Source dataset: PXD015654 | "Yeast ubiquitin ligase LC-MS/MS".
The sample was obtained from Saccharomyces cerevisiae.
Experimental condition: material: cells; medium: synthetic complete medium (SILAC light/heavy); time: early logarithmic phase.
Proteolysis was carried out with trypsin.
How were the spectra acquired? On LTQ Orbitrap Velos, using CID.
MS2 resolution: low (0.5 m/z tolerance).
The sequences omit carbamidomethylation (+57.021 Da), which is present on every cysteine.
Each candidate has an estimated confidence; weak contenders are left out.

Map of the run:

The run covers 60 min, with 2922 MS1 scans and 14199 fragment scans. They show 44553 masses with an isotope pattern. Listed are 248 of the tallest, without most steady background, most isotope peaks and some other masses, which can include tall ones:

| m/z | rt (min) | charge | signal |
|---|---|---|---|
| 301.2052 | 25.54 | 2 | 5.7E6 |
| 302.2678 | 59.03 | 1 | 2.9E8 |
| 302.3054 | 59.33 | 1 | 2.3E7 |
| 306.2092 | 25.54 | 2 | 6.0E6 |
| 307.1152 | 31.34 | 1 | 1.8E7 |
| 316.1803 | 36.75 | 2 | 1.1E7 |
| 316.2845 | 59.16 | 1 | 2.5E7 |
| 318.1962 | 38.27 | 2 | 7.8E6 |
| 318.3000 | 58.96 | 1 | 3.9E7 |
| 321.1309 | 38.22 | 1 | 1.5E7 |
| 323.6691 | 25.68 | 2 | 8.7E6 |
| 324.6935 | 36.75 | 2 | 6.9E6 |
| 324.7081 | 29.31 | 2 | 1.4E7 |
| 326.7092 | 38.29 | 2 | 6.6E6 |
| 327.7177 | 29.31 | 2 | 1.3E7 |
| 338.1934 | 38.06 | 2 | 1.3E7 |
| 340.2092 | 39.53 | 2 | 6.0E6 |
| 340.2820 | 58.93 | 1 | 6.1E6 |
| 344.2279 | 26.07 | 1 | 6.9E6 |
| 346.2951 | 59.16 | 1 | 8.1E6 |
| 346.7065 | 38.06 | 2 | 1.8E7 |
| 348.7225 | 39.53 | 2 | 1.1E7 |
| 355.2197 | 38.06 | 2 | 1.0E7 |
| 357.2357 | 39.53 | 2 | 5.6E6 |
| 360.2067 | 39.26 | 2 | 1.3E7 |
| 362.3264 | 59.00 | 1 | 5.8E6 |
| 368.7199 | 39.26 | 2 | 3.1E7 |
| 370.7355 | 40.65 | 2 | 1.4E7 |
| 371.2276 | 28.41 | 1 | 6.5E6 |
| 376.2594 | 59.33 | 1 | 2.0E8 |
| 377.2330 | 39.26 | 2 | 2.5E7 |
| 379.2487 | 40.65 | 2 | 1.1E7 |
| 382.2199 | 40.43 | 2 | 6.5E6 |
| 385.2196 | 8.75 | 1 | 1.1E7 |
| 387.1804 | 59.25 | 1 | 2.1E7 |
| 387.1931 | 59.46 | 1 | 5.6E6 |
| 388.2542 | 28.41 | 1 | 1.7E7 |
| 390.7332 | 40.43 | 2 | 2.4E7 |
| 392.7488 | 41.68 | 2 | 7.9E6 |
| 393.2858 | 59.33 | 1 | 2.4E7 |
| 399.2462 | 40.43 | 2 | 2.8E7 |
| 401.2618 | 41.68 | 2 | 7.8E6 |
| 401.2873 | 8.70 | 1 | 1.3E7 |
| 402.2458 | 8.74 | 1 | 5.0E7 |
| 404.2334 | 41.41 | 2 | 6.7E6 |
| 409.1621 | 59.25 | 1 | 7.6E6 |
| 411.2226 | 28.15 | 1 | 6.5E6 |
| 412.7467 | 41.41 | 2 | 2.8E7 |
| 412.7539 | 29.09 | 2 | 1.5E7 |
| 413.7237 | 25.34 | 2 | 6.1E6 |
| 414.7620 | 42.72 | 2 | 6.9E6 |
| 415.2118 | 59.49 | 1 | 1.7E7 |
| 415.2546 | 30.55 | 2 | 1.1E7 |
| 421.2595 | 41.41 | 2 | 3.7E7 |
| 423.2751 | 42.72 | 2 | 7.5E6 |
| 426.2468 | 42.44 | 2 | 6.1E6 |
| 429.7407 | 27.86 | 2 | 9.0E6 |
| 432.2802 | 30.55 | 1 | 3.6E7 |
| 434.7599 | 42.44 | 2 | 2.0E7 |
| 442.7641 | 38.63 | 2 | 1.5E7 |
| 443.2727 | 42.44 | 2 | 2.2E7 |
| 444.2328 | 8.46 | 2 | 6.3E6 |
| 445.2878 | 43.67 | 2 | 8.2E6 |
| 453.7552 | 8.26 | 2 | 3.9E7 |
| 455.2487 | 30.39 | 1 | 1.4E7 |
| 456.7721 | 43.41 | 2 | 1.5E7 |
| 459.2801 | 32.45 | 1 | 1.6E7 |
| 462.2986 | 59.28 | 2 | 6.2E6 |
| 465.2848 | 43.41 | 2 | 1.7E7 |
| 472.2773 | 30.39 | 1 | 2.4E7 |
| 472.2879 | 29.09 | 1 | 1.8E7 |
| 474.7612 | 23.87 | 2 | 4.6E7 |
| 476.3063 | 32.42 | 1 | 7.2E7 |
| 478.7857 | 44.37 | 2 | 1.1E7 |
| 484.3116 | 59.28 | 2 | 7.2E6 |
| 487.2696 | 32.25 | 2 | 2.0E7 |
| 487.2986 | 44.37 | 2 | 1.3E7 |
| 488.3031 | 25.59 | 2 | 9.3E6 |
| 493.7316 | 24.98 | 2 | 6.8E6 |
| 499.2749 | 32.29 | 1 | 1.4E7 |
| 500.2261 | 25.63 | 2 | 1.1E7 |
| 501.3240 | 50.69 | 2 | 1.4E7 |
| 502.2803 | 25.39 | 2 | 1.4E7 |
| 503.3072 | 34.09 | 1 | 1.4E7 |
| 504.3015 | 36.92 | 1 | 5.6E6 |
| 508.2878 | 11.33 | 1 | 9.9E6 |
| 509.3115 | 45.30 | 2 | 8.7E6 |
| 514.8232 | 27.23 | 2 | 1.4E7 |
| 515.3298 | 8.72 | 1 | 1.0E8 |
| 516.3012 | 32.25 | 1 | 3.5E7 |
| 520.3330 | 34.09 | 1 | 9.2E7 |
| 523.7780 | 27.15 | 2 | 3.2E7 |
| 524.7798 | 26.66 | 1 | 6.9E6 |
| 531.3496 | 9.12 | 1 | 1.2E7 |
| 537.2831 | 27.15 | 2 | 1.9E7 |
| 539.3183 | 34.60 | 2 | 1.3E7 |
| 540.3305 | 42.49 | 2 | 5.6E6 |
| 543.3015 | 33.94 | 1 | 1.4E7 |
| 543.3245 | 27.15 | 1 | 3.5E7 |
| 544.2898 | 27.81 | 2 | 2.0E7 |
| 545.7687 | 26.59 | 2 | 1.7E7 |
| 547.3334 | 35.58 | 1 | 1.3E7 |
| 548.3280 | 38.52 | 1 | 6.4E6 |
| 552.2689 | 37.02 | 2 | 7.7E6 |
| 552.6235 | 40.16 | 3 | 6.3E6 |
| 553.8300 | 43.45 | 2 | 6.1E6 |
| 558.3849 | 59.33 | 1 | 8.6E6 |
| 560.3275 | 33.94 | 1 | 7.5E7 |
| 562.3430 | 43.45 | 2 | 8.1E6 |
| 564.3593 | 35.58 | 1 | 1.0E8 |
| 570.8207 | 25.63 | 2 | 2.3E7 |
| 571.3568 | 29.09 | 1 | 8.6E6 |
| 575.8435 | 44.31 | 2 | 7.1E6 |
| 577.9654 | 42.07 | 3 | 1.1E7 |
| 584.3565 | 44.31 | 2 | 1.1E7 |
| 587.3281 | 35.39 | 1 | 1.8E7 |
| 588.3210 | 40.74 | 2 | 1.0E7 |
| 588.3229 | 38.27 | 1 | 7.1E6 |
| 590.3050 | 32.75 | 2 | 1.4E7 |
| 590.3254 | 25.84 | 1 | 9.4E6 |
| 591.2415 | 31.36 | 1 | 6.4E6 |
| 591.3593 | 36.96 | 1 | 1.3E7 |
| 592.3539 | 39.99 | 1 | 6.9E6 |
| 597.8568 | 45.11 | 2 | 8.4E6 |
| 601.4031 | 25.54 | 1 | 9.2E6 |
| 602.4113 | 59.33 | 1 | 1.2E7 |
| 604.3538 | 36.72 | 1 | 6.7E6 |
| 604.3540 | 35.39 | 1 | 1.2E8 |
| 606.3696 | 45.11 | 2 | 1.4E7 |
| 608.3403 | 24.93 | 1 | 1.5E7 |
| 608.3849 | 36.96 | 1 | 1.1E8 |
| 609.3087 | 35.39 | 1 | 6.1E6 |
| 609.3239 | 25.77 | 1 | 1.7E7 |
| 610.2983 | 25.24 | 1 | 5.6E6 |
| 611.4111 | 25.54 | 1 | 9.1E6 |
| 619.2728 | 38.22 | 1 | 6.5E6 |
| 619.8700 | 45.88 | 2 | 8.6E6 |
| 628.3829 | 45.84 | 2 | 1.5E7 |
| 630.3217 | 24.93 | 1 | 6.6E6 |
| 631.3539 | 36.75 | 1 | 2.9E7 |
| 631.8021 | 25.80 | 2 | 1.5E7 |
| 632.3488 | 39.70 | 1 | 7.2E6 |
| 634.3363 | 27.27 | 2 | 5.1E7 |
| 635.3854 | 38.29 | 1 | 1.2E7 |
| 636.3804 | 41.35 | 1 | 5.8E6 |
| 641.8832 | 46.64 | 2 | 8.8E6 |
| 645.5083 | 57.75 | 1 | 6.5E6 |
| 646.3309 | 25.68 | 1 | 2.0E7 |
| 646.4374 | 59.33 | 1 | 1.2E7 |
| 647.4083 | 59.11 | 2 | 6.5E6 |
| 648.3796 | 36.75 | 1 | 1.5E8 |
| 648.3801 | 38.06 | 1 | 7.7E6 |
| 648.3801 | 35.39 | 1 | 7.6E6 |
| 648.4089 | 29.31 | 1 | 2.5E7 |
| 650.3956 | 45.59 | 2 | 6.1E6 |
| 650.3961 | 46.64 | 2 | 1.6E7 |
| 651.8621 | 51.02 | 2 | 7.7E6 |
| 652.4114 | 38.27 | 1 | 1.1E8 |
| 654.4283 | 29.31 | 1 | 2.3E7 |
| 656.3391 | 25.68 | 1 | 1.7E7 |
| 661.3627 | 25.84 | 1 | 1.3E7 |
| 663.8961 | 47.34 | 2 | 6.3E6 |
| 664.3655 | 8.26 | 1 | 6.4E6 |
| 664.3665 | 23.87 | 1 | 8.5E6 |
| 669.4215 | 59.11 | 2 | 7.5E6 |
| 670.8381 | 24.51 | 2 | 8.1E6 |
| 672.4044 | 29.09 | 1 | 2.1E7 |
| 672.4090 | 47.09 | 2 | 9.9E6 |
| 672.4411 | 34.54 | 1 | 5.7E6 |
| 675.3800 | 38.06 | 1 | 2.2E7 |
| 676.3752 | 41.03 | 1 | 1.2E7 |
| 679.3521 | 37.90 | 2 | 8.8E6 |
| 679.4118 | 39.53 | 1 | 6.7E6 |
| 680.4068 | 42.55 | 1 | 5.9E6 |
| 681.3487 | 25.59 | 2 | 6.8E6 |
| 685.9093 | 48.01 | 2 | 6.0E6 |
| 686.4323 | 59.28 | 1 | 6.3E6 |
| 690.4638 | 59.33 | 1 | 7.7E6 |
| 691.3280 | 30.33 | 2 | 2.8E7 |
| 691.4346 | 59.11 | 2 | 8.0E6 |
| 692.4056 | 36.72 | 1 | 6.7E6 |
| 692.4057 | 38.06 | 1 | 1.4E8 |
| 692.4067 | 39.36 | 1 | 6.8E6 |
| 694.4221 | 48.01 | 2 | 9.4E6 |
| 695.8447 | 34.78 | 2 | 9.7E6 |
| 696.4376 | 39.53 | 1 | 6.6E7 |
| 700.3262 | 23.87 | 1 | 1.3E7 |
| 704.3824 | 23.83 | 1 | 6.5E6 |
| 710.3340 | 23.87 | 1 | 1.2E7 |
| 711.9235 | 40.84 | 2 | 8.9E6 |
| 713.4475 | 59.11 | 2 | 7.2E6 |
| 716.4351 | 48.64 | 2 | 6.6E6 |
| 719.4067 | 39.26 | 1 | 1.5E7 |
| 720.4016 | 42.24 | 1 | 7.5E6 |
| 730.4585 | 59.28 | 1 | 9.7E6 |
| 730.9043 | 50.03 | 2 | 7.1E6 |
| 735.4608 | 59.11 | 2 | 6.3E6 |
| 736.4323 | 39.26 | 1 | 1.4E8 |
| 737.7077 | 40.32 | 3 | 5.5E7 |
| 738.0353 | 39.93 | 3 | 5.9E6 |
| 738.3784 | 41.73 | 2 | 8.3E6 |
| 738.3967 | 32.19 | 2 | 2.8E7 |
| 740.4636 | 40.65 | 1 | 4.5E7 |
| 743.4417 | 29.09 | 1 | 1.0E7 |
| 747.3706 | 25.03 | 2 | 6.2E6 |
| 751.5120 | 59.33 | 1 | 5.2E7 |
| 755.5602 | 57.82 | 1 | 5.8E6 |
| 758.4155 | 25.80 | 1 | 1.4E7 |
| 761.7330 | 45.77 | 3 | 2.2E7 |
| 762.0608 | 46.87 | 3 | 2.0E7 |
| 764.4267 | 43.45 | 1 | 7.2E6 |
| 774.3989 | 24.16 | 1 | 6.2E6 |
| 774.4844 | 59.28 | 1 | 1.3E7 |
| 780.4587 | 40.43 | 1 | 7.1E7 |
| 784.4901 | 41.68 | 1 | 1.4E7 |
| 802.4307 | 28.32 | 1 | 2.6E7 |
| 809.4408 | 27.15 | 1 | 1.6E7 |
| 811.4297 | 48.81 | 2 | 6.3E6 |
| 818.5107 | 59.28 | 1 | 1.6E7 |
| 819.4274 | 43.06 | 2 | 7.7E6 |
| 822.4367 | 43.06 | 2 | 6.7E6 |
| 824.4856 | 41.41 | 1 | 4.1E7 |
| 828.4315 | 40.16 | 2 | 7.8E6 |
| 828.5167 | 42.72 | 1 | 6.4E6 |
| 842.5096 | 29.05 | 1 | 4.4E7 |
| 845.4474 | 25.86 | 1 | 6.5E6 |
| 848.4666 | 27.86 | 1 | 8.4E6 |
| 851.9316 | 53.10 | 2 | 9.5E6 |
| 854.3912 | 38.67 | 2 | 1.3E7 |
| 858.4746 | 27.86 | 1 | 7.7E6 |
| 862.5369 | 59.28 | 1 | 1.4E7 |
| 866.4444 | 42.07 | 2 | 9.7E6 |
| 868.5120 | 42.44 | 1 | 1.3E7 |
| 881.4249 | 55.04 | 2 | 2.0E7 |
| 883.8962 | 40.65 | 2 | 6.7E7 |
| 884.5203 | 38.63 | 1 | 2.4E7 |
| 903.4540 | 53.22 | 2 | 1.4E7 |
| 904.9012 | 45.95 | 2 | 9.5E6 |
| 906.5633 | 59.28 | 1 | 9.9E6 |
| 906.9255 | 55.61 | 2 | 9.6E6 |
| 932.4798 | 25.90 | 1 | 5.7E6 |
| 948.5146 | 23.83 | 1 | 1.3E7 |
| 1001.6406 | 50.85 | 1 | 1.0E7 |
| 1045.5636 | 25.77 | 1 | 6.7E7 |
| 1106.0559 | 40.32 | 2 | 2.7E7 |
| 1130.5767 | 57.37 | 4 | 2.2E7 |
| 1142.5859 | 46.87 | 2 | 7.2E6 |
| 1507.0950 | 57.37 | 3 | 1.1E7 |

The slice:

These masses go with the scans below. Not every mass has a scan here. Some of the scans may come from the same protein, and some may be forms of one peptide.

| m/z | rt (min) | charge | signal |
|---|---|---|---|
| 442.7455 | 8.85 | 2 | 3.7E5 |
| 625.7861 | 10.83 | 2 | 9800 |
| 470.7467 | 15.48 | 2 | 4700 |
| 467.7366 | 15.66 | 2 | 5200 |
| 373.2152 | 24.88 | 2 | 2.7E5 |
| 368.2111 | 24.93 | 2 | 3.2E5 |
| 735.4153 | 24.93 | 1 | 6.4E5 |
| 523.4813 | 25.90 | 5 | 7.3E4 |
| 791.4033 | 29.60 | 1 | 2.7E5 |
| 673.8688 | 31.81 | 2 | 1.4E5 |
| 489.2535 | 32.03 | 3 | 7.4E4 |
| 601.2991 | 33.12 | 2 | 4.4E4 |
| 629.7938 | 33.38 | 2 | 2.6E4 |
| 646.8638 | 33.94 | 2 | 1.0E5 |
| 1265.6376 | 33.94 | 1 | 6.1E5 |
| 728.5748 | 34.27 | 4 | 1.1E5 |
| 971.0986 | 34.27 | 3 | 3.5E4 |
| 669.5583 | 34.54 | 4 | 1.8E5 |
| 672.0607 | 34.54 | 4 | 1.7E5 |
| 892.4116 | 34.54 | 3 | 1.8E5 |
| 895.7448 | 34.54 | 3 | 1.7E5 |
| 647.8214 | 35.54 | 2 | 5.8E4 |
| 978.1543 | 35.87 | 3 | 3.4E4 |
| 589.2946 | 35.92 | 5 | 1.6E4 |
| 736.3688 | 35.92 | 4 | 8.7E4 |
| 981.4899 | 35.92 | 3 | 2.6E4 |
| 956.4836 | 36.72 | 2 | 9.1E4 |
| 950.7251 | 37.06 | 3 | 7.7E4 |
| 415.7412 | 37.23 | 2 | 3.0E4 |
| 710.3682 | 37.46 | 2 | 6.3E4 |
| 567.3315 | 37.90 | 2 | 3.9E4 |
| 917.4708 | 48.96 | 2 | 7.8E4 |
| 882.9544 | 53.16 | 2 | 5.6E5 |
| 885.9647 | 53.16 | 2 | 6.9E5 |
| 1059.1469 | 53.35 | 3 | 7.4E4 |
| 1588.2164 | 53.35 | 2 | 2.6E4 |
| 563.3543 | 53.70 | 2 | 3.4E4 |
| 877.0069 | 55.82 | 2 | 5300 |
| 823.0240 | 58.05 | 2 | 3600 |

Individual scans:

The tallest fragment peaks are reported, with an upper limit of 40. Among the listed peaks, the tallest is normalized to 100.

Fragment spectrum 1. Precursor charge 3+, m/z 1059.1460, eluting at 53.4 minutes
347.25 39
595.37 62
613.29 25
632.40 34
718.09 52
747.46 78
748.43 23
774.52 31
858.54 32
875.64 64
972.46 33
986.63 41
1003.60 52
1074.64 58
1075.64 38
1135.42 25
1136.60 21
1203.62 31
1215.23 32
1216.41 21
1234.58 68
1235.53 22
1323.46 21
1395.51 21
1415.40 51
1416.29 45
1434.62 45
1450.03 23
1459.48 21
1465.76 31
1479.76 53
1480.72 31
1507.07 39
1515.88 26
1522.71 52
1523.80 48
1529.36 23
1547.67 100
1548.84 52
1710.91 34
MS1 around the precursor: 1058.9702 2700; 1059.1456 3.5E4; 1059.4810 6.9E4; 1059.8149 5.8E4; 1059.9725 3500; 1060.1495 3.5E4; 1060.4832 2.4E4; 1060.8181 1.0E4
Possible peptides: {"SPQNADTEEYVEALYDFEAQQDGDLSLK": 0.99}
Peak identities: [(1547.67, "b14"), (747.46, "y7"), (1234.58, "b11"), (875.64, "y8"), (1074.64, "y10"), (1003.60, "y9"), (1548.84, "b14 13C"), (1415.40, "b25 2+"), (1434.62, "b13"), (347.25, "y3"), (1075.64, "y10 13C"), (632.40, "y6"), (1710.91, "b15"), (972.46, "b9"), (1215.23, "b21 2+"), (1203.62, "y11"), (1465.76, "y13"), (774.52, "b14 2+"), (613.29, "b6"), (1135.42, "b10"), (1450.03, "b26-H2O 2+ or b26-NH3 2+"), (748.43, "y7 13C"), (1235.53, "b11 13C"), (1136.60, "b10 13C")]

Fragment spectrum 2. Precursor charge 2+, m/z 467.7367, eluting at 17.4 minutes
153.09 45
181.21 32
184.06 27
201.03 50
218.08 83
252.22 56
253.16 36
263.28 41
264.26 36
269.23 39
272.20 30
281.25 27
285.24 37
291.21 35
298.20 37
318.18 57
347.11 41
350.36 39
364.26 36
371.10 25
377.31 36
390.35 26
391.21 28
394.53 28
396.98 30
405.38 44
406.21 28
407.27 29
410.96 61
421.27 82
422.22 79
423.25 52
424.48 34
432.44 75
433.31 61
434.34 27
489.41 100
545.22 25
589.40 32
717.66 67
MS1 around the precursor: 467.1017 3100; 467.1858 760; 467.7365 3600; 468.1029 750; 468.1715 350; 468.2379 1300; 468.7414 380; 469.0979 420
Possible peptides: {"GCEVVVSGK": 0.99}
Peak identities: [(489.41, "y5"), (218.08, "b2"), (347.11, "b3"), (291.21, "y3"), (390.35, "y4"), (545.22, "b5")]

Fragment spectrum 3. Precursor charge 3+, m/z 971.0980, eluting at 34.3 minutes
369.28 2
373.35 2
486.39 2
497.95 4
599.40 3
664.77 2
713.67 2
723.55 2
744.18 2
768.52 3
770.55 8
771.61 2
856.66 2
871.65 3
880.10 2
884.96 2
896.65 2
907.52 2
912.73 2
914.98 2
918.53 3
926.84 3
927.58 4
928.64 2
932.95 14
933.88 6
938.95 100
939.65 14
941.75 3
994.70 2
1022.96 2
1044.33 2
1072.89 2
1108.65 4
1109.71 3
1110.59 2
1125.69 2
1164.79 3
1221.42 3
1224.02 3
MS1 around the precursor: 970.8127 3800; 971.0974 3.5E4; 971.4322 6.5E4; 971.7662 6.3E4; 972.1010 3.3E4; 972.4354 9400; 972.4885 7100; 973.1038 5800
Possible peptides: {"RFS[+79.9663]IIAGGSPSSSQEAFDSHGNTEHGR": 0.75, "RFSIIAGGS[+79.9663]PSSSQEAFDSHGNTEHGR": 0.15}
Positional isomers that this scan does not fully resolve.
Peak identities for the leading candidate: [(770.55, "y7"), (497.95, "y9 2+"), (1221.42, "y24 2+"), (1164.79, "y23 2+"), (768.52, "b6"), (871.65, "b9-H3PO4"), (486.39, "b4-H3PO4"), (1022.96, "b20-H3PO4 2+"), (1072.89, "y21 2+"), (771.61, "y7 13C"), (373.35, "b3-H3PO4")]

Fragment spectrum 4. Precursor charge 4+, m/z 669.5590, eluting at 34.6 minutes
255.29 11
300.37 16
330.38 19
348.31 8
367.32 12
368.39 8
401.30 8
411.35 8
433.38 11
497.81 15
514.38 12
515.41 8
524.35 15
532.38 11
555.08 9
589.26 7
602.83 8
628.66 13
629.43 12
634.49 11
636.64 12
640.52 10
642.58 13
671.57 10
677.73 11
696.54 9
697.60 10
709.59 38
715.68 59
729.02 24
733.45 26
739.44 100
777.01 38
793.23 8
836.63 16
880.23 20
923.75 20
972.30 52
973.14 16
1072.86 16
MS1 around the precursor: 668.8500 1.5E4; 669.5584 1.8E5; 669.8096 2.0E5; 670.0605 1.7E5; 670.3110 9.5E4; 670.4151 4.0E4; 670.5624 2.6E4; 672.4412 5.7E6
Possible peptides: {"FSIIAGGSPSSSQEAFDSHGNTEHGR": 0.99}
Peak identities: [(739.44, "y22 3+"), (715.68, "y21 3+"), (972.30, "y18 2+"), (777.01, "y23 3+"), (733.45, "b8"), (729.02, "y13 2+"), (923.75, "y17 2+"), (880.23, "y16 2+"), (836.63, "y15 2+"), (1072.86, "y21 2+"), (300.37, "y5 2+"), (497.81, "y9 2+"), (514.38, "b5-H2O"), (433.38, "a4"), (532.38, "b5"), (696.54, "y20 3+"), (348.31, "b3"), (793.23, "y14 2+"), (589.26, "b6")]

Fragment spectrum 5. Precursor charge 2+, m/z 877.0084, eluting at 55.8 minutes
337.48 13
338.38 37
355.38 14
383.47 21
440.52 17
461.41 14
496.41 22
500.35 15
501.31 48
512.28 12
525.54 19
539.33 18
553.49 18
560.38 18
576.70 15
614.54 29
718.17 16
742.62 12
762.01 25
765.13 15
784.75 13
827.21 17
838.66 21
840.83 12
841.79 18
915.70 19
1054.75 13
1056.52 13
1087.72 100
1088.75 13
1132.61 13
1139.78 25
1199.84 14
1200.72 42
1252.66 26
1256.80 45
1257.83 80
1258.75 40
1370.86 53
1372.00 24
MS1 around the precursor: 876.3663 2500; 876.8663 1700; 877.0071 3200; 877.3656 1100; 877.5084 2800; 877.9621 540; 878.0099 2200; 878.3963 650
Possible peptides: {"VIGIIGLGDMGLLYANK[+6.0201]": 0.99}
Peak identities: [(1087.72, "y10"), (1257.83, "y12"), (1370.86, "y13"), (501.31, "y4"), (1200.72, "y11"), (1258.75, "y12 13C"), (338.38, "y3"), (614.54, "y5"), (762.01, "y15-H2O 2+"), (1139.78, "b12"), (1372.00, "y13 13C"), (496.41, "b5"), (838.66, "b9"), (383.47, "b4"), (525.54, "a6"), (915.70, "y8"), (553.49, "b6"), (355.38, "a4"), (784.75, "y7"), (1088.75, "y10 13C"), (742.62, "y14 2+")]

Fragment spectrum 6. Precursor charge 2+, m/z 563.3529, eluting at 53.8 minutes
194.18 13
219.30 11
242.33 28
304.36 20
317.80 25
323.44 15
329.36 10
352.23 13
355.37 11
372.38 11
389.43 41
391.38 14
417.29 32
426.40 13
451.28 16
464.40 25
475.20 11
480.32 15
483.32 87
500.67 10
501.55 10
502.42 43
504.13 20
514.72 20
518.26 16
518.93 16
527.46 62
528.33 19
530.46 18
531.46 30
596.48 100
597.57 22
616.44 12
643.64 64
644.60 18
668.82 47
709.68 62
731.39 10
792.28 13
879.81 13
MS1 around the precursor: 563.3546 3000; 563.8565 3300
Possible peptides: {"VFGLILGALGR[+10.0083]": 0.99}
Peak identities: [(596.48, "y6"), (483.32, "y5"), (643.64, "b6"), (709.68, "y7"), (389.43, "a4"), (417.29, "b4"), (242.33, "y2"), (597.57, "y6 13C"), (304.36, "b3"), (530.46, "b5"), (644.60, "b6 13C"), (879.81, "y9"), (426.40, "y4"), (219.30, "a2"), (355.37, "y3")]

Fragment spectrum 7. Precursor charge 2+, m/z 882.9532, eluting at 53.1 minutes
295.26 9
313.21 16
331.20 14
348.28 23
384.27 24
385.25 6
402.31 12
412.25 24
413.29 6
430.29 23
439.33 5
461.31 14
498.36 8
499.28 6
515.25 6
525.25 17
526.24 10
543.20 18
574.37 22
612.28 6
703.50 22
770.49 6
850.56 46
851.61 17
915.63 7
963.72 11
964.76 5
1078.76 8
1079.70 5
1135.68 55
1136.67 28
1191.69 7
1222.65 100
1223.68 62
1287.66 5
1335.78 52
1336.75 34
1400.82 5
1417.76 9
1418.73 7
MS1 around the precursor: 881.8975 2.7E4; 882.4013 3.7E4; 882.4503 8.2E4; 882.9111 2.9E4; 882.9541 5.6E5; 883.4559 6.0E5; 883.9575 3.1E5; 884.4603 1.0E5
Possible peptides: {"ESNVISGDIFELINSK": 0.99}
Peak identities: [(1222.65, "y11"), (1223.68, "y11 13C"), (1135.68, "y10"), (1335.78, "y12"), (850.56, "y7"), (1336.75, "y12 13C"), (1136.67, "y10 13C"), (412.25, "b4-H2O"), (348.28, "y3"), (430.29, "b4"), (703.50, "y6"), (574.37, "y5"), (543.20, "b5"), (851.61, "y7 13C"), (525.25, "b5-H2O"), (313.21, "b3-H2O"), (461.31, "y4"), (331.20, "b3"), (402.31, "a4"), (963.72, "y8"), (1417.76, "b13"), (1078.76, "y9"), (1418.73, "b13 13C"), (915.63, "b9"), (1191.69, "b11"), (612.28, "b6-H2O"), (515.25, "a5"), (964.76, "y8 13C"), (1079.70, "y9 13C"), (1287.66, "b12-NH3"), (1400.82, "b13-NH3")]

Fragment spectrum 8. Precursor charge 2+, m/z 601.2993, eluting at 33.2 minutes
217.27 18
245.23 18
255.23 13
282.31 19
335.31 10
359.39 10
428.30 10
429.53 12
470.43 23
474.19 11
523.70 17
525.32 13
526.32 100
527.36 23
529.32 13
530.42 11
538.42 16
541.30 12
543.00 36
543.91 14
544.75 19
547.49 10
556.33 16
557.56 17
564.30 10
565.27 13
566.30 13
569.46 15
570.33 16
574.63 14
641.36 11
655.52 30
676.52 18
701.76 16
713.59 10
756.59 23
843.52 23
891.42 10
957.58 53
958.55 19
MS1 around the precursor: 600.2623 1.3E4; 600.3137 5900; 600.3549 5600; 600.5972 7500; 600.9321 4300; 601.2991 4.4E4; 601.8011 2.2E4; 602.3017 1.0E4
Possible peptides: {"LMNSTEPFPR[+10.0083]": 0.99}
Peak identities: [(526.32, "y4"), (957.58, "y8"), (655.52, "y5"), (843.52, "y7"), (527.36, "y4 13C"), (756.59, "y6"), (958.55, "y8 13C"), (282.31, "y2"), (217.27, "a2"), (676.52, "b6"), (245.23, "b2"), (529.32, "b5-H2O"), (428.30, "b4-H2O"), (547.49, "b5"), (359.39, "b3")]

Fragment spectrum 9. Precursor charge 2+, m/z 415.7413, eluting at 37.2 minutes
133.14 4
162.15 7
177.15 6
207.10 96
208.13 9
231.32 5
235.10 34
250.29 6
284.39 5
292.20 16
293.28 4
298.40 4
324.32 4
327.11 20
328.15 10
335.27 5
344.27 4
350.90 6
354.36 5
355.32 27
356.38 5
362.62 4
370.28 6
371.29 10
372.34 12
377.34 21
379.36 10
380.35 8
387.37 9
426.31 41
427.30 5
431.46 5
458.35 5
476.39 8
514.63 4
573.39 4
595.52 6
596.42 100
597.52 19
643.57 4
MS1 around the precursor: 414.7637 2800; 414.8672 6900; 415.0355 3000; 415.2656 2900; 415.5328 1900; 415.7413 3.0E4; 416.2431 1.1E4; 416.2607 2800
Possible peptides: {"SFGLAGIR[+10.0083]": 0.99}
Peak identities: [(596.42, "y6"), (207.10, "a2"), (426.31, "y4"), (235.10, "b2"), (355.32, "y3"), (597.52, "y6 13C"), (292.20, "b3"), (372.34, "y7 2+"), (387.37, "b4-H2O"), (476.39, "b5"), (427.30, "y4 13C"), (356.38, "y3 13C"), (458.35, "b5-H2O"), (298.40, "y2")]

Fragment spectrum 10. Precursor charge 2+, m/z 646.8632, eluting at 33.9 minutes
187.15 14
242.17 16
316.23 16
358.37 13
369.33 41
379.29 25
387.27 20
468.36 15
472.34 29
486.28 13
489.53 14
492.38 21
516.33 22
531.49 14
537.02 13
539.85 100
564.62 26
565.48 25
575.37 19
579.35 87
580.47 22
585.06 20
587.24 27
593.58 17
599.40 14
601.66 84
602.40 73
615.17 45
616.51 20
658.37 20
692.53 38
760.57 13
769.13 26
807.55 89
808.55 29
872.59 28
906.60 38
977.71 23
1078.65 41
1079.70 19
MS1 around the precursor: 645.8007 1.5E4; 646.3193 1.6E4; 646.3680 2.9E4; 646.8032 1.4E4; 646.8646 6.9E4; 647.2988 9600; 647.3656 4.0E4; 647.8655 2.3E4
Possible peptides: {"TITAVDISIHGR[+10.0083]": 0.99}
Peak identities: [(539.85, "y10 2+"), (807.55, "y7"), (579.35, "y5"), (369.33, "b4-H2O"), (1078.65, "y10"), (692.53, "y6"), (906.60, "y8"), (808.55, "y7 13C"), (379.29, "y3"), (977.71, "y9"), (580.47, "y5 13C"), (492.38, "y4"), (387.27, "b4"), (1079.70, "y10 13C"), (242.17, "y2"), (316.23, "b3"), (468.36, "b5-H2O"), (489.53, "y9 2+"), (187.15, "a2"), (486.28, "b5")]

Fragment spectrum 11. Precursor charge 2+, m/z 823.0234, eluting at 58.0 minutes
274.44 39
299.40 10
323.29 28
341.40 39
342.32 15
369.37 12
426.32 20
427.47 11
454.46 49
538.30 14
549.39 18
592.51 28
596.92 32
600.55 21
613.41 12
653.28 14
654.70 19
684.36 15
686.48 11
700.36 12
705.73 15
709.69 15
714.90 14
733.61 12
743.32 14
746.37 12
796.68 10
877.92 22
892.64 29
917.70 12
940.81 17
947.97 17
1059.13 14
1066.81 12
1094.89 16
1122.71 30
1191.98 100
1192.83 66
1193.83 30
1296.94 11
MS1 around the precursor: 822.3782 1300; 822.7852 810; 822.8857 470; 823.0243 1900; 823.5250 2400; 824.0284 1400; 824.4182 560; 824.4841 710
Possible peptides: {"INLLPYILLPIASAK[+6.0201]": 0.99}
Peak identities: [(1191.98, "y11"), (1192.83, "y11 13C"), (454.46, "b4"), (341.40, "b3"), (592.51, "y6"), (940.81, "b8"), (1094.89, "y10"), (705.73, "y7"), (709.69, "y13 2+"), (653.28, "y12 2+")]

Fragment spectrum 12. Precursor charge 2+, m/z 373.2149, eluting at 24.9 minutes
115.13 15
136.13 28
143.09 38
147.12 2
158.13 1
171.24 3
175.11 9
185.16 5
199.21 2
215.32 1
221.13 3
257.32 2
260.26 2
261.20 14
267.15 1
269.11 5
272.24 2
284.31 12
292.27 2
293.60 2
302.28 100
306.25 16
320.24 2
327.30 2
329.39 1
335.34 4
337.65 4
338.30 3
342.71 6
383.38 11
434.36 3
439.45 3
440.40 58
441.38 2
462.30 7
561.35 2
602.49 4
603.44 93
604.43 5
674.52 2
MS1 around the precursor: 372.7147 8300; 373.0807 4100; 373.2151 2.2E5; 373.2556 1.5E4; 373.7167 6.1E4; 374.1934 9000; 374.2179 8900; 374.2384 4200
Possible peptides: {"AAYGVVR[+10.0083]": 0.99}
Peak identities: [(302.28, "y5 2+"), (603.44, "y5"), (440.40, "y4"), (143.09, "b2"), (136.13, "Imm-Y"), (306.25, "b3"), (115.13, "a2"), (284.31, "y2"), (383.38, "y3"), (462.30, "b5"), (604.43, "y5 13C"), (185.16, "y1"), (335.34, "a4"), (434.36, "a5"), (561.35, "b6"), (674.52, "y6"), (441.38, "y4 13C")]

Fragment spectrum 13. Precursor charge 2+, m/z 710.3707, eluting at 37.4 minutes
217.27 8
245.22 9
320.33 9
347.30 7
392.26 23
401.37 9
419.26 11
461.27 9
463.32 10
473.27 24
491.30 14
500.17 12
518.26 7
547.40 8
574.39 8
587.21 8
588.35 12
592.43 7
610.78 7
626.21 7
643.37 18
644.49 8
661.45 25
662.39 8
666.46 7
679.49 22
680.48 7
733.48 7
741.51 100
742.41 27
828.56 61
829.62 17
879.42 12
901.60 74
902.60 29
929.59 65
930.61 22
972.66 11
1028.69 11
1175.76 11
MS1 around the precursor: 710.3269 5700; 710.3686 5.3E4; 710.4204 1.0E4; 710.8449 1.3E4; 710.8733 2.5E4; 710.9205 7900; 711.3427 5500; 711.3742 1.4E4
Possible peptides: {"LMFVTSPGNPTGAK": 0.99}
Peak identities: [(741.51, "y8"), (929.59, "y10"), (828.56, "y9"), (742.41, "y8 13C"), (661.45, "b6-H2O"), (473.27, "y5 or b4-H2O"), (392.26, "b3"), (679.49, "b6"), (930.61, "y10 13C"), (829.62, "y9 13C"), (491.30, "b4"), (588.35, "y12 2+"), (1028.69, "y11"), (1175.76, "y12"), (463.32, "a4"), (245.22, "b2"), (644.49, "y7"), (217.27, "a2"), (574.39, "b5-H2O"), (592.43, "b5"), (680.48, "b6 13C")]

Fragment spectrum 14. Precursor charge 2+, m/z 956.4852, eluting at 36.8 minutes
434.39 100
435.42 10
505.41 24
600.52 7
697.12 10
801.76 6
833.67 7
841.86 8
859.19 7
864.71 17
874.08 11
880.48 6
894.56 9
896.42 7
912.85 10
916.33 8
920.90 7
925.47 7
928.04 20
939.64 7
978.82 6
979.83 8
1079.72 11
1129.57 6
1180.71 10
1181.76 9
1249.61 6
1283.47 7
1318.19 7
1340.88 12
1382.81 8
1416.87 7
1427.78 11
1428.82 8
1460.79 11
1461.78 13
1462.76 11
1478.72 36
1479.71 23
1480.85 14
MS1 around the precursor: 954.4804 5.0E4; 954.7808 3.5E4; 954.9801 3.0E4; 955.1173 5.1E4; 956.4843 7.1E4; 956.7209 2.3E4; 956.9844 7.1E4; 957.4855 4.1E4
Possible peptides: unassigned

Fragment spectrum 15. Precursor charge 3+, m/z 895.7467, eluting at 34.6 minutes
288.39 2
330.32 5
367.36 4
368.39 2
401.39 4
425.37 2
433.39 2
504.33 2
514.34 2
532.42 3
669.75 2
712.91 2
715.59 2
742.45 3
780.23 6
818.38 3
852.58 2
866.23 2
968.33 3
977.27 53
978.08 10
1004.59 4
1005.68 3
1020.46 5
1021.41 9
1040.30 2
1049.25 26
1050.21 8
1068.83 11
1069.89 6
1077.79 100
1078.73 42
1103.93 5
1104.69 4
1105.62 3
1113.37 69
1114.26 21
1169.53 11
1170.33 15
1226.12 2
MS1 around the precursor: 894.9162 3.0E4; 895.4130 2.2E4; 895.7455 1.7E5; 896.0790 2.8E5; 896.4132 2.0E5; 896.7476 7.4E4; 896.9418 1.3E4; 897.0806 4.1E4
Relative to scan 4, the neutral mass is about 10.01 Da heavier. The peaks in common include that scan's b5. Shifted by that mass, divided by the ion's charge: scan 4's y18 2+ to 977.27, y21 2+ to 1077.79, y22 3+ to 742.45.
Possible peptides: {"FSIIAGGSPSSSQEAFDSHGNTEHGR[+10.0083]": 0.90}
Peak identities: [(1077.79, "y21 2+"), (1113.37, "y22 2+"), (977.27, "y18 2+"), (1049.25, "y20 2+"), (1068.83, "y21-H2O 2+"), (1169.53, "y23 2+"), (330.32, "b3-H2O"), (1020.46, "y19 2+"), (742.45, "y22 3+"), (532.42, "b5"), (715.59, "b8-H2O"), (433.39, "a4"), (514.34, "b5-H2O"), (1226.12, "y24 2+")]

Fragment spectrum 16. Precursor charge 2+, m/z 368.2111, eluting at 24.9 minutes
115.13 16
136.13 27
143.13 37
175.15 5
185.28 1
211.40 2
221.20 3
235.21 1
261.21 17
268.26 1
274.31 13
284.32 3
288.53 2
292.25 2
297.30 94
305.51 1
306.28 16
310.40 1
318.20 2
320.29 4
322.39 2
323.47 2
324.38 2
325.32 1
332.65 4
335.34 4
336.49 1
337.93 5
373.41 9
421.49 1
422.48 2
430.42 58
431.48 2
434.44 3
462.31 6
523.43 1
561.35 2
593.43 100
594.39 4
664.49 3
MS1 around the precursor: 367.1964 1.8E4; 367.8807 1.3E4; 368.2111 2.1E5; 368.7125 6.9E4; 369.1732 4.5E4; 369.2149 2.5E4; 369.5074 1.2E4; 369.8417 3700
Against scan 12, the neutral mass is about 10.01 Da lighter. Shared peaks include that scan's b2, b3, b5 and b6. Moved by the same mass: scan 12's y1 to 175.15, y2 to 274.31, y3 to 373.41, y4 to 430.42, y5 to 593.43.
Possible peptides: {"AAYGVVR": 0.99}
Peak identities: [(593.43, "y5"), (297.30, "y5 2+"), (430.42, "y4"), (143.13, "b2"), (136.13, "Imm-Y"), (306.28, "b3"), (115.13, "a2"), (274.31, "y2"), (373.41, "y3"), (462.31, "b5"), (175.15, "y1"), (594.39, "y5 13C"), (335.34, "a4"), (664.49, "y6"), (561.35, "b6"), (431.48, "y4 13C")]

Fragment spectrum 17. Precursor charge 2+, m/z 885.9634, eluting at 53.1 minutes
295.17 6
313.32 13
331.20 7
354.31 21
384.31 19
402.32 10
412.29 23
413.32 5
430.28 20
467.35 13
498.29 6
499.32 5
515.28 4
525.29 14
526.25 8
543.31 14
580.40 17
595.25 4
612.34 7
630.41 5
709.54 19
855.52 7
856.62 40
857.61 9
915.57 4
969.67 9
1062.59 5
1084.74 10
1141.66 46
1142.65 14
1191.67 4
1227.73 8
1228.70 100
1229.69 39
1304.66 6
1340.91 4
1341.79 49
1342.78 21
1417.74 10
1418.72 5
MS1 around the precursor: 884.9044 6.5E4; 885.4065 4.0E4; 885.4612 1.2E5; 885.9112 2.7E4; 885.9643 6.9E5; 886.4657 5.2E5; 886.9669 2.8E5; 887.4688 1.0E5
Against scan 7, the neutral mass is about 6.02 Da heavier. The peaks in common include scan 7's b3, b4, b5, b9, b11 and b13. Shifted by that mass: that scan's y3 to 354.31, y4 to 467.35, y5 to 580.40, y6 to 709.54, y7 to 856.62.
Possible peptides: {"ESNVISGDIFELINSK[+6.0201]": 0.99}
Peak identities: [(1228.70, "y11"), (1341.79, "y12"), (1141.66, "y10"), (856.62, "y7"), (1229.69, "y11 13C"), (412.29, "b4-H2O"), (354.31, "y3"), (1342.78, "y12 13C"), (430.28, "b4"), (709.54, "y6"), (580.40, "y5"), (543.31, "b5"), (525.29, "b5-H2O"), (1142.65, "y10 13C"), (467.35, "y4"), (313.32, "b3-H2O"), (1084.74, "y9"), (1417.74, "b13"), (402.32, "a4"), (969.67, "y8"), (857.61, "y7 13C"), (331.20, "b3"), (612.34, "b6-H2O"), (1304.66, "b12"), (1062.59, "b10"), (630.41, "b6"), (1418.72, "b13 13C"), (1191.67, "b11"), (915.57, "b9"), (515.28, "a5")]

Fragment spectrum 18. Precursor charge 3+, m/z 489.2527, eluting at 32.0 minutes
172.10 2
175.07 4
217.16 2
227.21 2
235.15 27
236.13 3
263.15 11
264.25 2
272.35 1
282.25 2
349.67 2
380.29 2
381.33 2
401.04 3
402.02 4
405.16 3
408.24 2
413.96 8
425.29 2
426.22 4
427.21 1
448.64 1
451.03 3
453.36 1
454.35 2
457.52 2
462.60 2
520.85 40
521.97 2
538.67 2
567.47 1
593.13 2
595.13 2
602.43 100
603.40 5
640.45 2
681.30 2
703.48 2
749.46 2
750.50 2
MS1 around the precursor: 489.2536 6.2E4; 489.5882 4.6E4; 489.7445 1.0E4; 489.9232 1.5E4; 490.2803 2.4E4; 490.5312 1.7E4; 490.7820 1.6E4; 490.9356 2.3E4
Possible peptides: {"DFYVDQIHR[+10.0083]PR[+10.0083]": 0.99}
Peak identities: [(602.43, "y9 2+"), (520.85, "y8 2+"), (235.15, "a2"), (263.15, "b2"), (413.96, "y6 2+"), (402.02, "y9 3+"), (426.22, "b3"), (451.03, "y10 3+"), (640.45, "b5"), (427.21, "b3 13C")]

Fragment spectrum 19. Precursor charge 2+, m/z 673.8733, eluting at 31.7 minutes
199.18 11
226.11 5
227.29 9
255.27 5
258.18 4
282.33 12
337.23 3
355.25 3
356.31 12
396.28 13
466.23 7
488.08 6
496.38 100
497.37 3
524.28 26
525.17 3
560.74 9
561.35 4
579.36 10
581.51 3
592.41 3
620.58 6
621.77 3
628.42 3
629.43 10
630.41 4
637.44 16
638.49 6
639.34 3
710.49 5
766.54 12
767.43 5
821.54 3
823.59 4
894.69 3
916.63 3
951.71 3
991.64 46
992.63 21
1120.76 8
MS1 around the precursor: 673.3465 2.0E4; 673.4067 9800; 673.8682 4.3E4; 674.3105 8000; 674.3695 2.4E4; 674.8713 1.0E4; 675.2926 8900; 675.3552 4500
Possible peptides: {"LIEPQEIQNPR[+10.0083]": 0.90}
Peak identities: [(496.38, "y8 2+"), (991.64, "y8"), (524.28, "y4"), (992.63, "y8 13C"), (637.44, "y5"), (396.28, "y3"), (356.31, "b3"), (282.33, "y2"), (766.54, "y6"), (199.18, "a2"), (560.74, "y9 2+"), (227.29, "b2"), (1120.76, "y9"), (638.49, "y5 13C"), (620.58, "y5-NH3"), (767.43, "y6 13C"), (710.49, "b6"), (823.59, "b7"), (581.51, "b5"), (525.17, "y4 13C"), (894.69, "y7"), (621.77, "y5-NH3 13C"), (951.71, "b8")]

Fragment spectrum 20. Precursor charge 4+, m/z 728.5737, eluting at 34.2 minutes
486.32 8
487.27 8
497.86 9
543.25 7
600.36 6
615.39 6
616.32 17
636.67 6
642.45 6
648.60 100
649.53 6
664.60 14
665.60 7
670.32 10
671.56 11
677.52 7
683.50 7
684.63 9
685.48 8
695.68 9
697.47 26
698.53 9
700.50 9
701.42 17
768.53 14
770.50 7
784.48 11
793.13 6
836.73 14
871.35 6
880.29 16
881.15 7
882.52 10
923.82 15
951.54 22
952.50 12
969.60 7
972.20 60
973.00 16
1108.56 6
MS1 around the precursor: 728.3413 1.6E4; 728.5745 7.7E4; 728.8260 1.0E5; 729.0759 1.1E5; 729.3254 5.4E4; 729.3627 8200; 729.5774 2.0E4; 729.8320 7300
Compared with scan 4, the neutral mass is about 236.06 Da heavier. The peaks in common include scan 4's y9 2+, y15 2+, y16 2+, y17 2+ and y18 2+. Shifted by that mass: that scan's b5 to 768.53 (b6 here), b8 to 969.60 (b9 here).
Possible peptides: {"RFS[+79.9663]IIAGGSPSSSQEAFDSHGNTEHGR": 0.85}
Peak identities: [(648.60, "y18 3+"), (972.20, "y18 2+"), (697.47, "b5"), (951.54, "b9-H2O"), (616.32, "y17 3+"), (880.29, "y16 2+"), (923.82, "y17 2+"), (836.73, "y15 2+"), (664.60, "b13 2+ or y12 2+"), (768.53, "b6"), (952.50, "b9-H2O 13C"), (882.52, "b8"), (497.86, "y9 2+"), (698.53, "b5 13C"), (486.32, "b4-H3PO4 or y13 3+"), (677.52, "y19 3+"), (770.50, "y7"), (969.60, "b9"), (615.39, "b13-H3PO4 2+")]

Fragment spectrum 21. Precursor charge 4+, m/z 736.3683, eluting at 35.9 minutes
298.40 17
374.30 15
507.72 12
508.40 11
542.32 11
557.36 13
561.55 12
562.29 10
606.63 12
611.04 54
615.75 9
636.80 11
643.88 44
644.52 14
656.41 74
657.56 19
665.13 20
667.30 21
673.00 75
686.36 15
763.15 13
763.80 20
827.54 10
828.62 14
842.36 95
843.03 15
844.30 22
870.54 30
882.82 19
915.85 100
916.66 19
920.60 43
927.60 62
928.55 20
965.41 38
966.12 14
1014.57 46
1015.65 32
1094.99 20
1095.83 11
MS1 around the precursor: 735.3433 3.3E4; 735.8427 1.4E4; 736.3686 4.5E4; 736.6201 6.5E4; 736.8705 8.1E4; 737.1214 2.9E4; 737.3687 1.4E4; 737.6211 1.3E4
Possible peptides: {"IFHQHGIHSATVQPEFVSGDVNEDIR[+10.0083]": 0.99}
Peak identities: [(915.85, "b16 2+"), (842.36, "b15 2+"), (673.00, "b18 3+"), (656.41, "y5"), (927.60, "y8"), (611.04, "b16 3+"), (1014.57, "y9"), (643.88, "b17 3+"), (920.60, "b25 3+"), (965.41, "b17 2+"), (1015.65, "y9 13C"), (870.54, "y7"), (844.30, "b23 3+"), (665.13, "b12 2+"), (928.55, "y8 13C"), (1094.99, "b20 2+"), (657.56, "y5 13C"), (882.82, "b24 3+"), (298.40, "y2"), (557.36, "y10 2+"), (763.15, "b21 3+"), (542.32, "y4"), (508.40, "b4-H2O"), (615.75, "b11 2+")]

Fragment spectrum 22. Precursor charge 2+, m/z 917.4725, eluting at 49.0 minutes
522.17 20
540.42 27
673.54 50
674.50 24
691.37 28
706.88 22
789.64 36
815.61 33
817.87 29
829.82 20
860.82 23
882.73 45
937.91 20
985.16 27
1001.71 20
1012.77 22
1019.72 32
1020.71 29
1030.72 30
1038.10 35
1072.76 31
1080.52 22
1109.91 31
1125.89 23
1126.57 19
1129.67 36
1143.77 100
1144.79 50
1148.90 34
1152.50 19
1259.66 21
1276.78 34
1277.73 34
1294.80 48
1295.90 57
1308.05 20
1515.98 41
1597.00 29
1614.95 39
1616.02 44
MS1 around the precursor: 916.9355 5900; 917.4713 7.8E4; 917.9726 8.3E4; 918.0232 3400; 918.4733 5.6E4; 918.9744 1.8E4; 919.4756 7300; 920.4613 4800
Possible peptides: {"LGNAAIFGAGSAIGSDIVNS": 0.90}
Peak identities: [(1143.77, "b13"), (1144.79, "b13 13C"), (1294.80, "y14"), (1616.02, "b18 13C"), (1515.98, "b17"), (1614.95, "b18"), (815.61, "b9"), (1019.72, "y11"), (1030.72, "b12"), (1597.00, "b18-H2O"), (691.37, "y7"), (540.42, "b6"), (1125.89, "b13-H2O"), (1012.77, "b12-H2O"), (1001.71, "y11-H2O")]

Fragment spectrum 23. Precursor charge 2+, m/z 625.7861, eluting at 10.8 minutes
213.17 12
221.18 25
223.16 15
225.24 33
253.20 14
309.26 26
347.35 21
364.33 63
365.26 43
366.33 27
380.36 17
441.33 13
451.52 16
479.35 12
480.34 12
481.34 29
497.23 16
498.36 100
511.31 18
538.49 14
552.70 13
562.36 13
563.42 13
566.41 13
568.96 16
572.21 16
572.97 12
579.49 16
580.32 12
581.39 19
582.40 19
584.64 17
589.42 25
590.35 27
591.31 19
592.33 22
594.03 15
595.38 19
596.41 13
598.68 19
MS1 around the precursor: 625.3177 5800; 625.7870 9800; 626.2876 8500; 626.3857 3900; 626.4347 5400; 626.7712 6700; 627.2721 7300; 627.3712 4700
Possible peptides: {"HIDELDDHEK": 0.45}
Peak identities: [(590.35, "b5-H2O"), (223.16, "a2")]

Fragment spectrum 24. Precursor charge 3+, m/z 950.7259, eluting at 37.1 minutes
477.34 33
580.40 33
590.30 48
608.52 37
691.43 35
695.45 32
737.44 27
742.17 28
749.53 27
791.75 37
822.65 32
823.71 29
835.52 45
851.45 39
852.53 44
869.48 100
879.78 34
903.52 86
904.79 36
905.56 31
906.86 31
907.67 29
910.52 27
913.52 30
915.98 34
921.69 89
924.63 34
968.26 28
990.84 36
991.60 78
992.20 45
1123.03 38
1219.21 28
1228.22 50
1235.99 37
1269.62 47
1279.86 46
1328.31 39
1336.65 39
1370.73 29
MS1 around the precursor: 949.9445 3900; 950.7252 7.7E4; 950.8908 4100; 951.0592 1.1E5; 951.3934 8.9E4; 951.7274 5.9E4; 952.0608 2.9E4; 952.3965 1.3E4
Possible peptides: {"SPTAYGATTASSNCIVDDAVNCNTSNC": 0.60}
Peak identities: [(869.48, "y7"), (921.69, "b10"), (991.60, "b20 2+"), (1269.62, "y11"), (1279.86, "b25 2+"), (1336.65, "b26 2+"), (791.75, "b16 2+"), (1235.99, "b24 2+"), (906.86, "b18 2+"), (742.17, "b15 2+"), (968.26, "y8"), (749.53, "b8"), (737.44, "y6-H2O")]

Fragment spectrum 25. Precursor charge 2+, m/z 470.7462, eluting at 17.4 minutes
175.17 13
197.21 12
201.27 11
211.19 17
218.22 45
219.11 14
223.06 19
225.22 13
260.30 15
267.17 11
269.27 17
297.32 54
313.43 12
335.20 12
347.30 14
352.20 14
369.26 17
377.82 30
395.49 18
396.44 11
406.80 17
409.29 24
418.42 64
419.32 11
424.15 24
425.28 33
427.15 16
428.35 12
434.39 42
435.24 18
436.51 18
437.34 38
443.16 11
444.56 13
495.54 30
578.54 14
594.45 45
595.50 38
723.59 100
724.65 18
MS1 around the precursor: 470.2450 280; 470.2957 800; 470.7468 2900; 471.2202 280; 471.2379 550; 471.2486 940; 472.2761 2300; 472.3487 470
Compared with scan 2, this peptide measures about 6.02 Da heavier. The peaks in common include that scan's b2 and b3. Shifted by that mass: that scan's y3 to 297.32, y5 to 495.54.
Possible peptides: {"GCEVVVSGK[+6.0201]": 0.99}
Peak identities: [(723.59, "y7"), (297.32, "y3"), (594.45, "y6"), (218.22, "b2"), (495.54, "y5"), (724.65, "y7 13C"), (347.30, "b3")]

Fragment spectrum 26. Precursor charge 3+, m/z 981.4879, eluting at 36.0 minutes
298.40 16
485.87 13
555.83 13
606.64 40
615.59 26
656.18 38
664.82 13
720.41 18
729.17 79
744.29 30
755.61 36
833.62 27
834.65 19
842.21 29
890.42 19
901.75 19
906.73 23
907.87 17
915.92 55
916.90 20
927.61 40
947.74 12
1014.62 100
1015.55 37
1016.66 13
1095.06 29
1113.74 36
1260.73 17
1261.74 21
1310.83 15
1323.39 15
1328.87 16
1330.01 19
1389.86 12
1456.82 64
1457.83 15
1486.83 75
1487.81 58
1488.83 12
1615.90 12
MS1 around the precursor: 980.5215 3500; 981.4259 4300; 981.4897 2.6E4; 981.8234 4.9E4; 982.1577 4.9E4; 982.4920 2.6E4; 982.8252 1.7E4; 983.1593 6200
Same neutral mass as scan 21, in a different charge state and at about the same time. Shared peaks include scan 21's b11 2+, b12 2+, b15 2+, b16 2+, y2, y8 and y9.
Possible peptides: {"IFHQHGIHSATVQPEFVSGDVNEDIR[+10.0083]": 0.99}
Peak identities: [(1014.62, "y9"), (729.17, "b13 2+"), (1486.83, "y13"), (1456.82, "b13"), (1487.81, "y13 13C"), (915.92, "b16 2+"), (927.61, "y8"), (656.18, "y5 or b12-H2O 2+"), (1015.55, "y9 13C"), (755.61, "y6"), (1113.74, "y10"), (744.29, "y13 2+"), (842.21, "b15 2+"), (833.62, "b7"), (615.59, "b11 2+"), (906.73, "b16-H2O 2+"), (720.41, "b6"), (1260.73, "y11"), (1328.87, "b12"), (298.40, "y2"), (1310.83, "b12-H2O"), (1323.39, "b24 2+"), (1457.83, "b13 13C"), (485.87, "b8 2+"), (664.82, "b12 2+"), (1389.86, "y12")]

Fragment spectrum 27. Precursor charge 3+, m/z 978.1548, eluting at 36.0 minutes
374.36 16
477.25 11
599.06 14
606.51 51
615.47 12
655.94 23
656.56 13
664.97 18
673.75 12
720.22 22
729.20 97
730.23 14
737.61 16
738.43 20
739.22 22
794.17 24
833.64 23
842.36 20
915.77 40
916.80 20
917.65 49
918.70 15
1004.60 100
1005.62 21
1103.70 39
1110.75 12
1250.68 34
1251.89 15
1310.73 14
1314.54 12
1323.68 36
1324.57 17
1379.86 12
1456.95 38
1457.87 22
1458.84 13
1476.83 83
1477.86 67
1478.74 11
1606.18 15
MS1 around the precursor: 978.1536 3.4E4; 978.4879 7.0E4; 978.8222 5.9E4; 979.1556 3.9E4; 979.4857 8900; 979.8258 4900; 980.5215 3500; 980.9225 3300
Relative to scan 26, the neutral mass is about 10.00 Da lighter. The peaks in common include scan 26's b7, b11 2+, b12 2+, b13, b13 2+, b15 2+ and b16 2+. Shifted by that mass: scan 26's y8 to 917.65, y9 to 1004.60, y10 to 1103.70, y11 to 1250.68, y13 to 1476.83.
Possible peptides: {"IFHQHGIHSATVQPEFVSGDVNEDIR": 0.90}
Peak identities: [(1004.60, "y9"), (729.20, "b13 2+"), (1476.83, "y13"), (1477.86, "y13 13C"), (917.65, "y8"), (915.77, "b16 2+"), (1103.70, "y10"), (1456.95, "b13"), (1250.68, "y11"), (794.17, "y14-H2O 2+"), (833.64, "b7"), (1457.87, "b13 13C"), (720.22, "b13-H2O 2+ or b6"), (739.22, "y13 2+"), (1005.62, "y9 13C"), (842.36, "b15 2+"), (664.97, "b12 2+"), (918.70, "y8 13C"), (1310.73, "b12-H2O"), (615.47, "b11 2+"), (1110.75, "b10-H2O"), (1379.86, "y12 or b25 2+"), (1314.54, "b24-H2O 2+")]

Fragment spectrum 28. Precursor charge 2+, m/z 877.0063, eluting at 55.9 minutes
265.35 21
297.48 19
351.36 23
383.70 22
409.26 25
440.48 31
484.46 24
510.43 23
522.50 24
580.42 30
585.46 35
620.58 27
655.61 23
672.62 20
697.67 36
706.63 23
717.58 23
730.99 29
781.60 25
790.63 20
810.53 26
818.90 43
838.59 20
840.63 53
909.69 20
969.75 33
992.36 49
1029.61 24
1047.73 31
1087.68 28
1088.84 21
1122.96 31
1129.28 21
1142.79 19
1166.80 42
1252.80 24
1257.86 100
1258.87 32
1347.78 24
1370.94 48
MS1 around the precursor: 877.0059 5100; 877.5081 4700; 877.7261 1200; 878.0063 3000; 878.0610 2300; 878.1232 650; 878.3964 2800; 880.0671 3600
Possible peptides: {"VIGIIGLGDMGLLYANK[+6.0201]": 0.40}
Peak identities: [(1257.86, "y12"), (1370.94, "y13"), (969.75, "b10"), (1258.87, "y12 13C"), (1087.68, "y10"), (620.58, "y12-H2O 2+"), (1252.80, "b13"), (484.46, "y4-NH3"), (1088.84, "y10 13C"), (838.59, "b9")]

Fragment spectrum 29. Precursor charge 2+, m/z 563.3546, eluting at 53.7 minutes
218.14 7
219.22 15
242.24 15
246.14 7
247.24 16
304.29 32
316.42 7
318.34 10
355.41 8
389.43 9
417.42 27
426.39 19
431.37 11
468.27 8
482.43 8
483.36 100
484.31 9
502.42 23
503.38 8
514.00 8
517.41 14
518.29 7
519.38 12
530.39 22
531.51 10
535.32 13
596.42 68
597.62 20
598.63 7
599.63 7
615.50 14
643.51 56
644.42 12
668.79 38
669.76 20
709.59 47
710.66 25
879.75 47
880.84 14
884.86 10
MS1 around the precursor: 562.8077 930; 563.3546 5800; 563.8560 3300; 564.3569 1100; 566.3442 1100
The same precursor as scan 6 and at about the same time. Recurring here: scan 6's b5, b6, y2, y4, y5, y6, y7 and y9.
Possible peptides: {"VFGLILGALGR[+10.0083]": 0.99}
Peak identities: [(483.36, "y5"), (596.42, "y6"), (643.51, "b6"), (709.59, "y7"), (879.75, "y9"), (304.29, "b3"), (417.42, "b4"), (710.66, "y7 13C"), (502.42, "a5"), (530.39, "b5"), (597.62, "y6 13C"), (426.39, "y4"), (247.24, "b2"), (219.22, "a2"), (242.24, "y2"), (615.50, "a6"), (880.84, "y9 13C"), (644.42, "b6 13C"), (531.51, "b5 13C"), (389.43, "a4"), (484.31, "y5 13C"), (514.00, "y10 2+")]

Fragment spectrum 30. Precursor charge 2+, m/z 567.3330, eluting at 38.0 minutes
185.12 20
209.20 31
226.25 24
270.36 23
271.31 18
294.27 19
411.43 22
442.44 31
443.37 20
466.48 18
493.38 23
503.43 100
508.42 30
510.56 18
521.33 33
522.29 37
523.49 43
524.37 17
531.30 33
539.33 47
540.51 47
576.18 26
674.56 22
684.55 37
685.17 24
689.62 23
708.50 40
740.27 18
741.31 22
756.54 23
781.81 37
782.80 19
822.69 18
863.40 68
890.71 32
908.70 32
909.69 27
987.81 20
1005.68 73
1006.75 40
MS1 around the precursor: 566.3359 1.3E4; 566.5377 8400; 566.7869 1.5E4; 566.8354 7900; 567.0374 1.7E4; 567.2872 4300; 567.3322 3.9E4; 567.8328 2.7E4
Possible peptides: {"KPSLAETLFK": 0.99}
Peak identities: [(503.43, "y9 2+"), (1005.68, "y9"), (708.50, "y6"), (1006.75, "y9 13C"), (908.70, "y8"), (209.20, "b2-NH3"), (508.42, "y4"), (226.25, "b2"), (411.43, "y7 2+"), (294.27, "y2")]

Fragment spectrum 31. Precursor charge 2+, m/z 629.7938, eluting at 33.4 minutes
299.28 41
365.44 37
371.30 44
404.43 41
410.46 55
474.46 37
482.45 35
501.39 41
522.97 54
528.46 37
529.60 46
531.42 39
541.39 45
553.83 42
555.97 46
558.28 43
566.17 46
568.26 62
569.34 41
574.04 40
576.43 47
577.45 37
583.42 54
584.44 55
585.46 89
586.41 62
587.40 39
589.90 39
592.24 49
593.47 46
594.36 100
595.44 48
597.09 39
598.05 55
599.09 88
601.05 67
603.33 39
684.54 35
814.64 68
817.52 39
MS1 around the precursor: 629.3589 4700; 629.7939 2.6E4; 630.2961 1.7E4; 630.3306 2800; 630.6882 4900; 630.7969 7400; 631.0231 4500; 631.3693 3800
Possible peptides: unknown

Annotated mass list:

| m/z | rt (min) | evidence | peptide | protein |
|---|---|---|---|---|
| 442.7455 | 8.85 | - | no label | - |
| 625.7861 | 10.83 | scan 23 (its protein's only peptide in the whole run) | HIDELDDHEK (only a guess) | DYS1, if the peptide is right (rests on one peptide) |
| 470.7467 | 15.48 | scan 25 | GCEVVVSGK[+6.0201] | RPS3 |
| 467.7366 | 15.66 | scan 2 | GCEVVVSGK | RPS3 |
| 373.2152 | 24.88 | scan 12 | AAYGVVR[+10.0083] | RPS3 |
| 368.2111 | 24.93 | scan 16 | AAYGVVR | RPS3 |
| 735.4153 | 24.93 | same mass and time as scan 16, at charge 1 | AAYGVVR | RPS3 |
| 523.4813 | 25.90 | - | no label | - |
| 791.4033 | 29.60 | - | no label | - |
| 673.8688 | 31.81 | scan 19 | LIEPQEIQNPR[+10.0083] | ZRC1 |
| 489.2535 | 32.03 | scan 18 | DFYVDQIHR[+10.0083]PR[+10.0083] | SCS7 |
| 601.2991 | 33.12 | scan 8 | LMNSTEPFPR[+10.0083] | TAL1 |
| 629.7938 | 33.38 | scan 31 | no label | - |
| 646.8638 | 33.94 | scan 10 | TITAVDISIHGR[+10.0083] | ARC40 |
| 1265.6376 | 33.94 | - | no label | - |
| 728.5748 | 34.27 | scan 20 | RFS[+79.9663]IIAGGSPSSSQEAFDSHGNTEHGR | ZRC1 |
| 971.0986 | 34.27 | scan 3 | RFS[+79.9663]IIAGGSPSSSQEAFDSHGNTEHGR (site uncertain) | ZRC1 |
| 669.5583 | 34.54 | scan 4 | FSIIAGGSPSSSQEAFDSHGNTEHGR | ZRC1 |
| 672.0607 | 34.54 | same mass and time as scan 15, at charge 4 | FSIIAGGSPSSSQEAFDSHGNTEHGR[+10.0083] | ZRC1 |
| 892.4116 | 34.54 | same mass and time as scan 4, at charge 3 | FSIIAGGSPSSSQEAFDSHGNTEHGR | ZRC1 |
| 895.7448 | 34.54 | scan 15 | FSIIAGGSPSSSQEAFDSHGNTEHGR[+10.0083] | ZRC1 |
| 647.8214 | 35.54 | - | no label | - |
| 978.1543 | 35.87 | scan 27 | IFHQHGIHSATVQPEFVSGDVNEDIR | ZRC1 |
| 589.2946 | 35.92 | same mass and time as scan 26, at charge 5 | IFHQHGIHSATVQPEFVSGDVNEDIR[+10.0083] | ZRC1 |
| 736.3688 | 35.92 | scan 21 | IFHQHGIHSATVQPEFVSGDVNEDIR[+10.0083] | ZRC1 |
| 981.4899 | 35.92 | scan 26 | IFHQHGIHSATVQPEFVSGDVNEDIR[+10.0083] | ZRC1 |
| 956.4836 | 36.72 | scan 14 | no label | - |
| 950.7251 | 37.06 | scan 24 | SPTAYGATTASSNCIVDDAVNCNTSNC (uncertain) | ZRC1, if the peptide is right |
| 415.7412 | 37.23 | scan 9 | SFGLAGIR[+10.0083] | HIS5 |
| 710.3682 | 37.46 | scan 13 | LMFVTSPGNPTGAK | HIS5 |
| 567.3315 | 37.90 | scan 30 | KPSLAETLFK | CYR1 |
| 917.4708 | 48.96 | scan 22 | LGNAAIFGAGSAIGSDIVNS | LSB1 |
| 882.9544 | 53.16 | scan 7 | ESNVISGDIFELINSK | LSB1 |
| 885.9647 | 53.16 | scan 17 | ESNVISGDIFELINSK[+6.0201] | LSB1 |
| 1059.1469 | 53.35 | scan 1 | SPQNADTEEYVEALYDFEAQQDGDLSLK | LSB1 |
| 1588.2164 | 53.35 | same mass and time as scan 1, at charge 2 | SPQNADTEEYVEALYDFEAQQDGDLSLK | LSB1 |
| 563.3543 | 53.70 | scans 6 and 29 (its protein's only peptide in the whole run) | VFGLILGALGR[+10.0083] | DPH1 (rests on one peptide) |
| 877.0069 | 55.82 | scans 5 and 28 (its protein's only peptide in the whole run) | VIGIIGLGDMGLLYANK[+6.0201] | TYR1 (rests on one peptide) |
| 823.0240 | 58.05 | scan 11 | INLLPYILLPIASAK[+6.0201] | HGH1 |

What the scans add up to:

- Scans 1, 7, 17 and 22: 3 peptides of LAS seventeen-binding protein 1 (LSB1, P53281). These scans cover residues 22-37, 48-75 and 220-239 of its 241 residues.
- Scans 2, 12, 16 and 25: 2 peptides of Small ribosomal subunit protein uS3 (RPS3, P05750). These scans cover residues 118-124 and 133-141 of its 240 residues.
- Scans 3, 4, 15, 19, 20, 21, 26 and 27: 4 peptides of Vacuolar zinc transporter ZRC1 (ZRC1, P20107). These scans cover residues 102-112, 358-383 and 385-411 of its 442 residues. Scan 24 may belong here too.
- Scans 9 and 13: 2 peptides of Histidinol-phosphate aminotransferase (HIS5, P07172). These scans cover residues 167-180 and 231-238 of its 385 residues.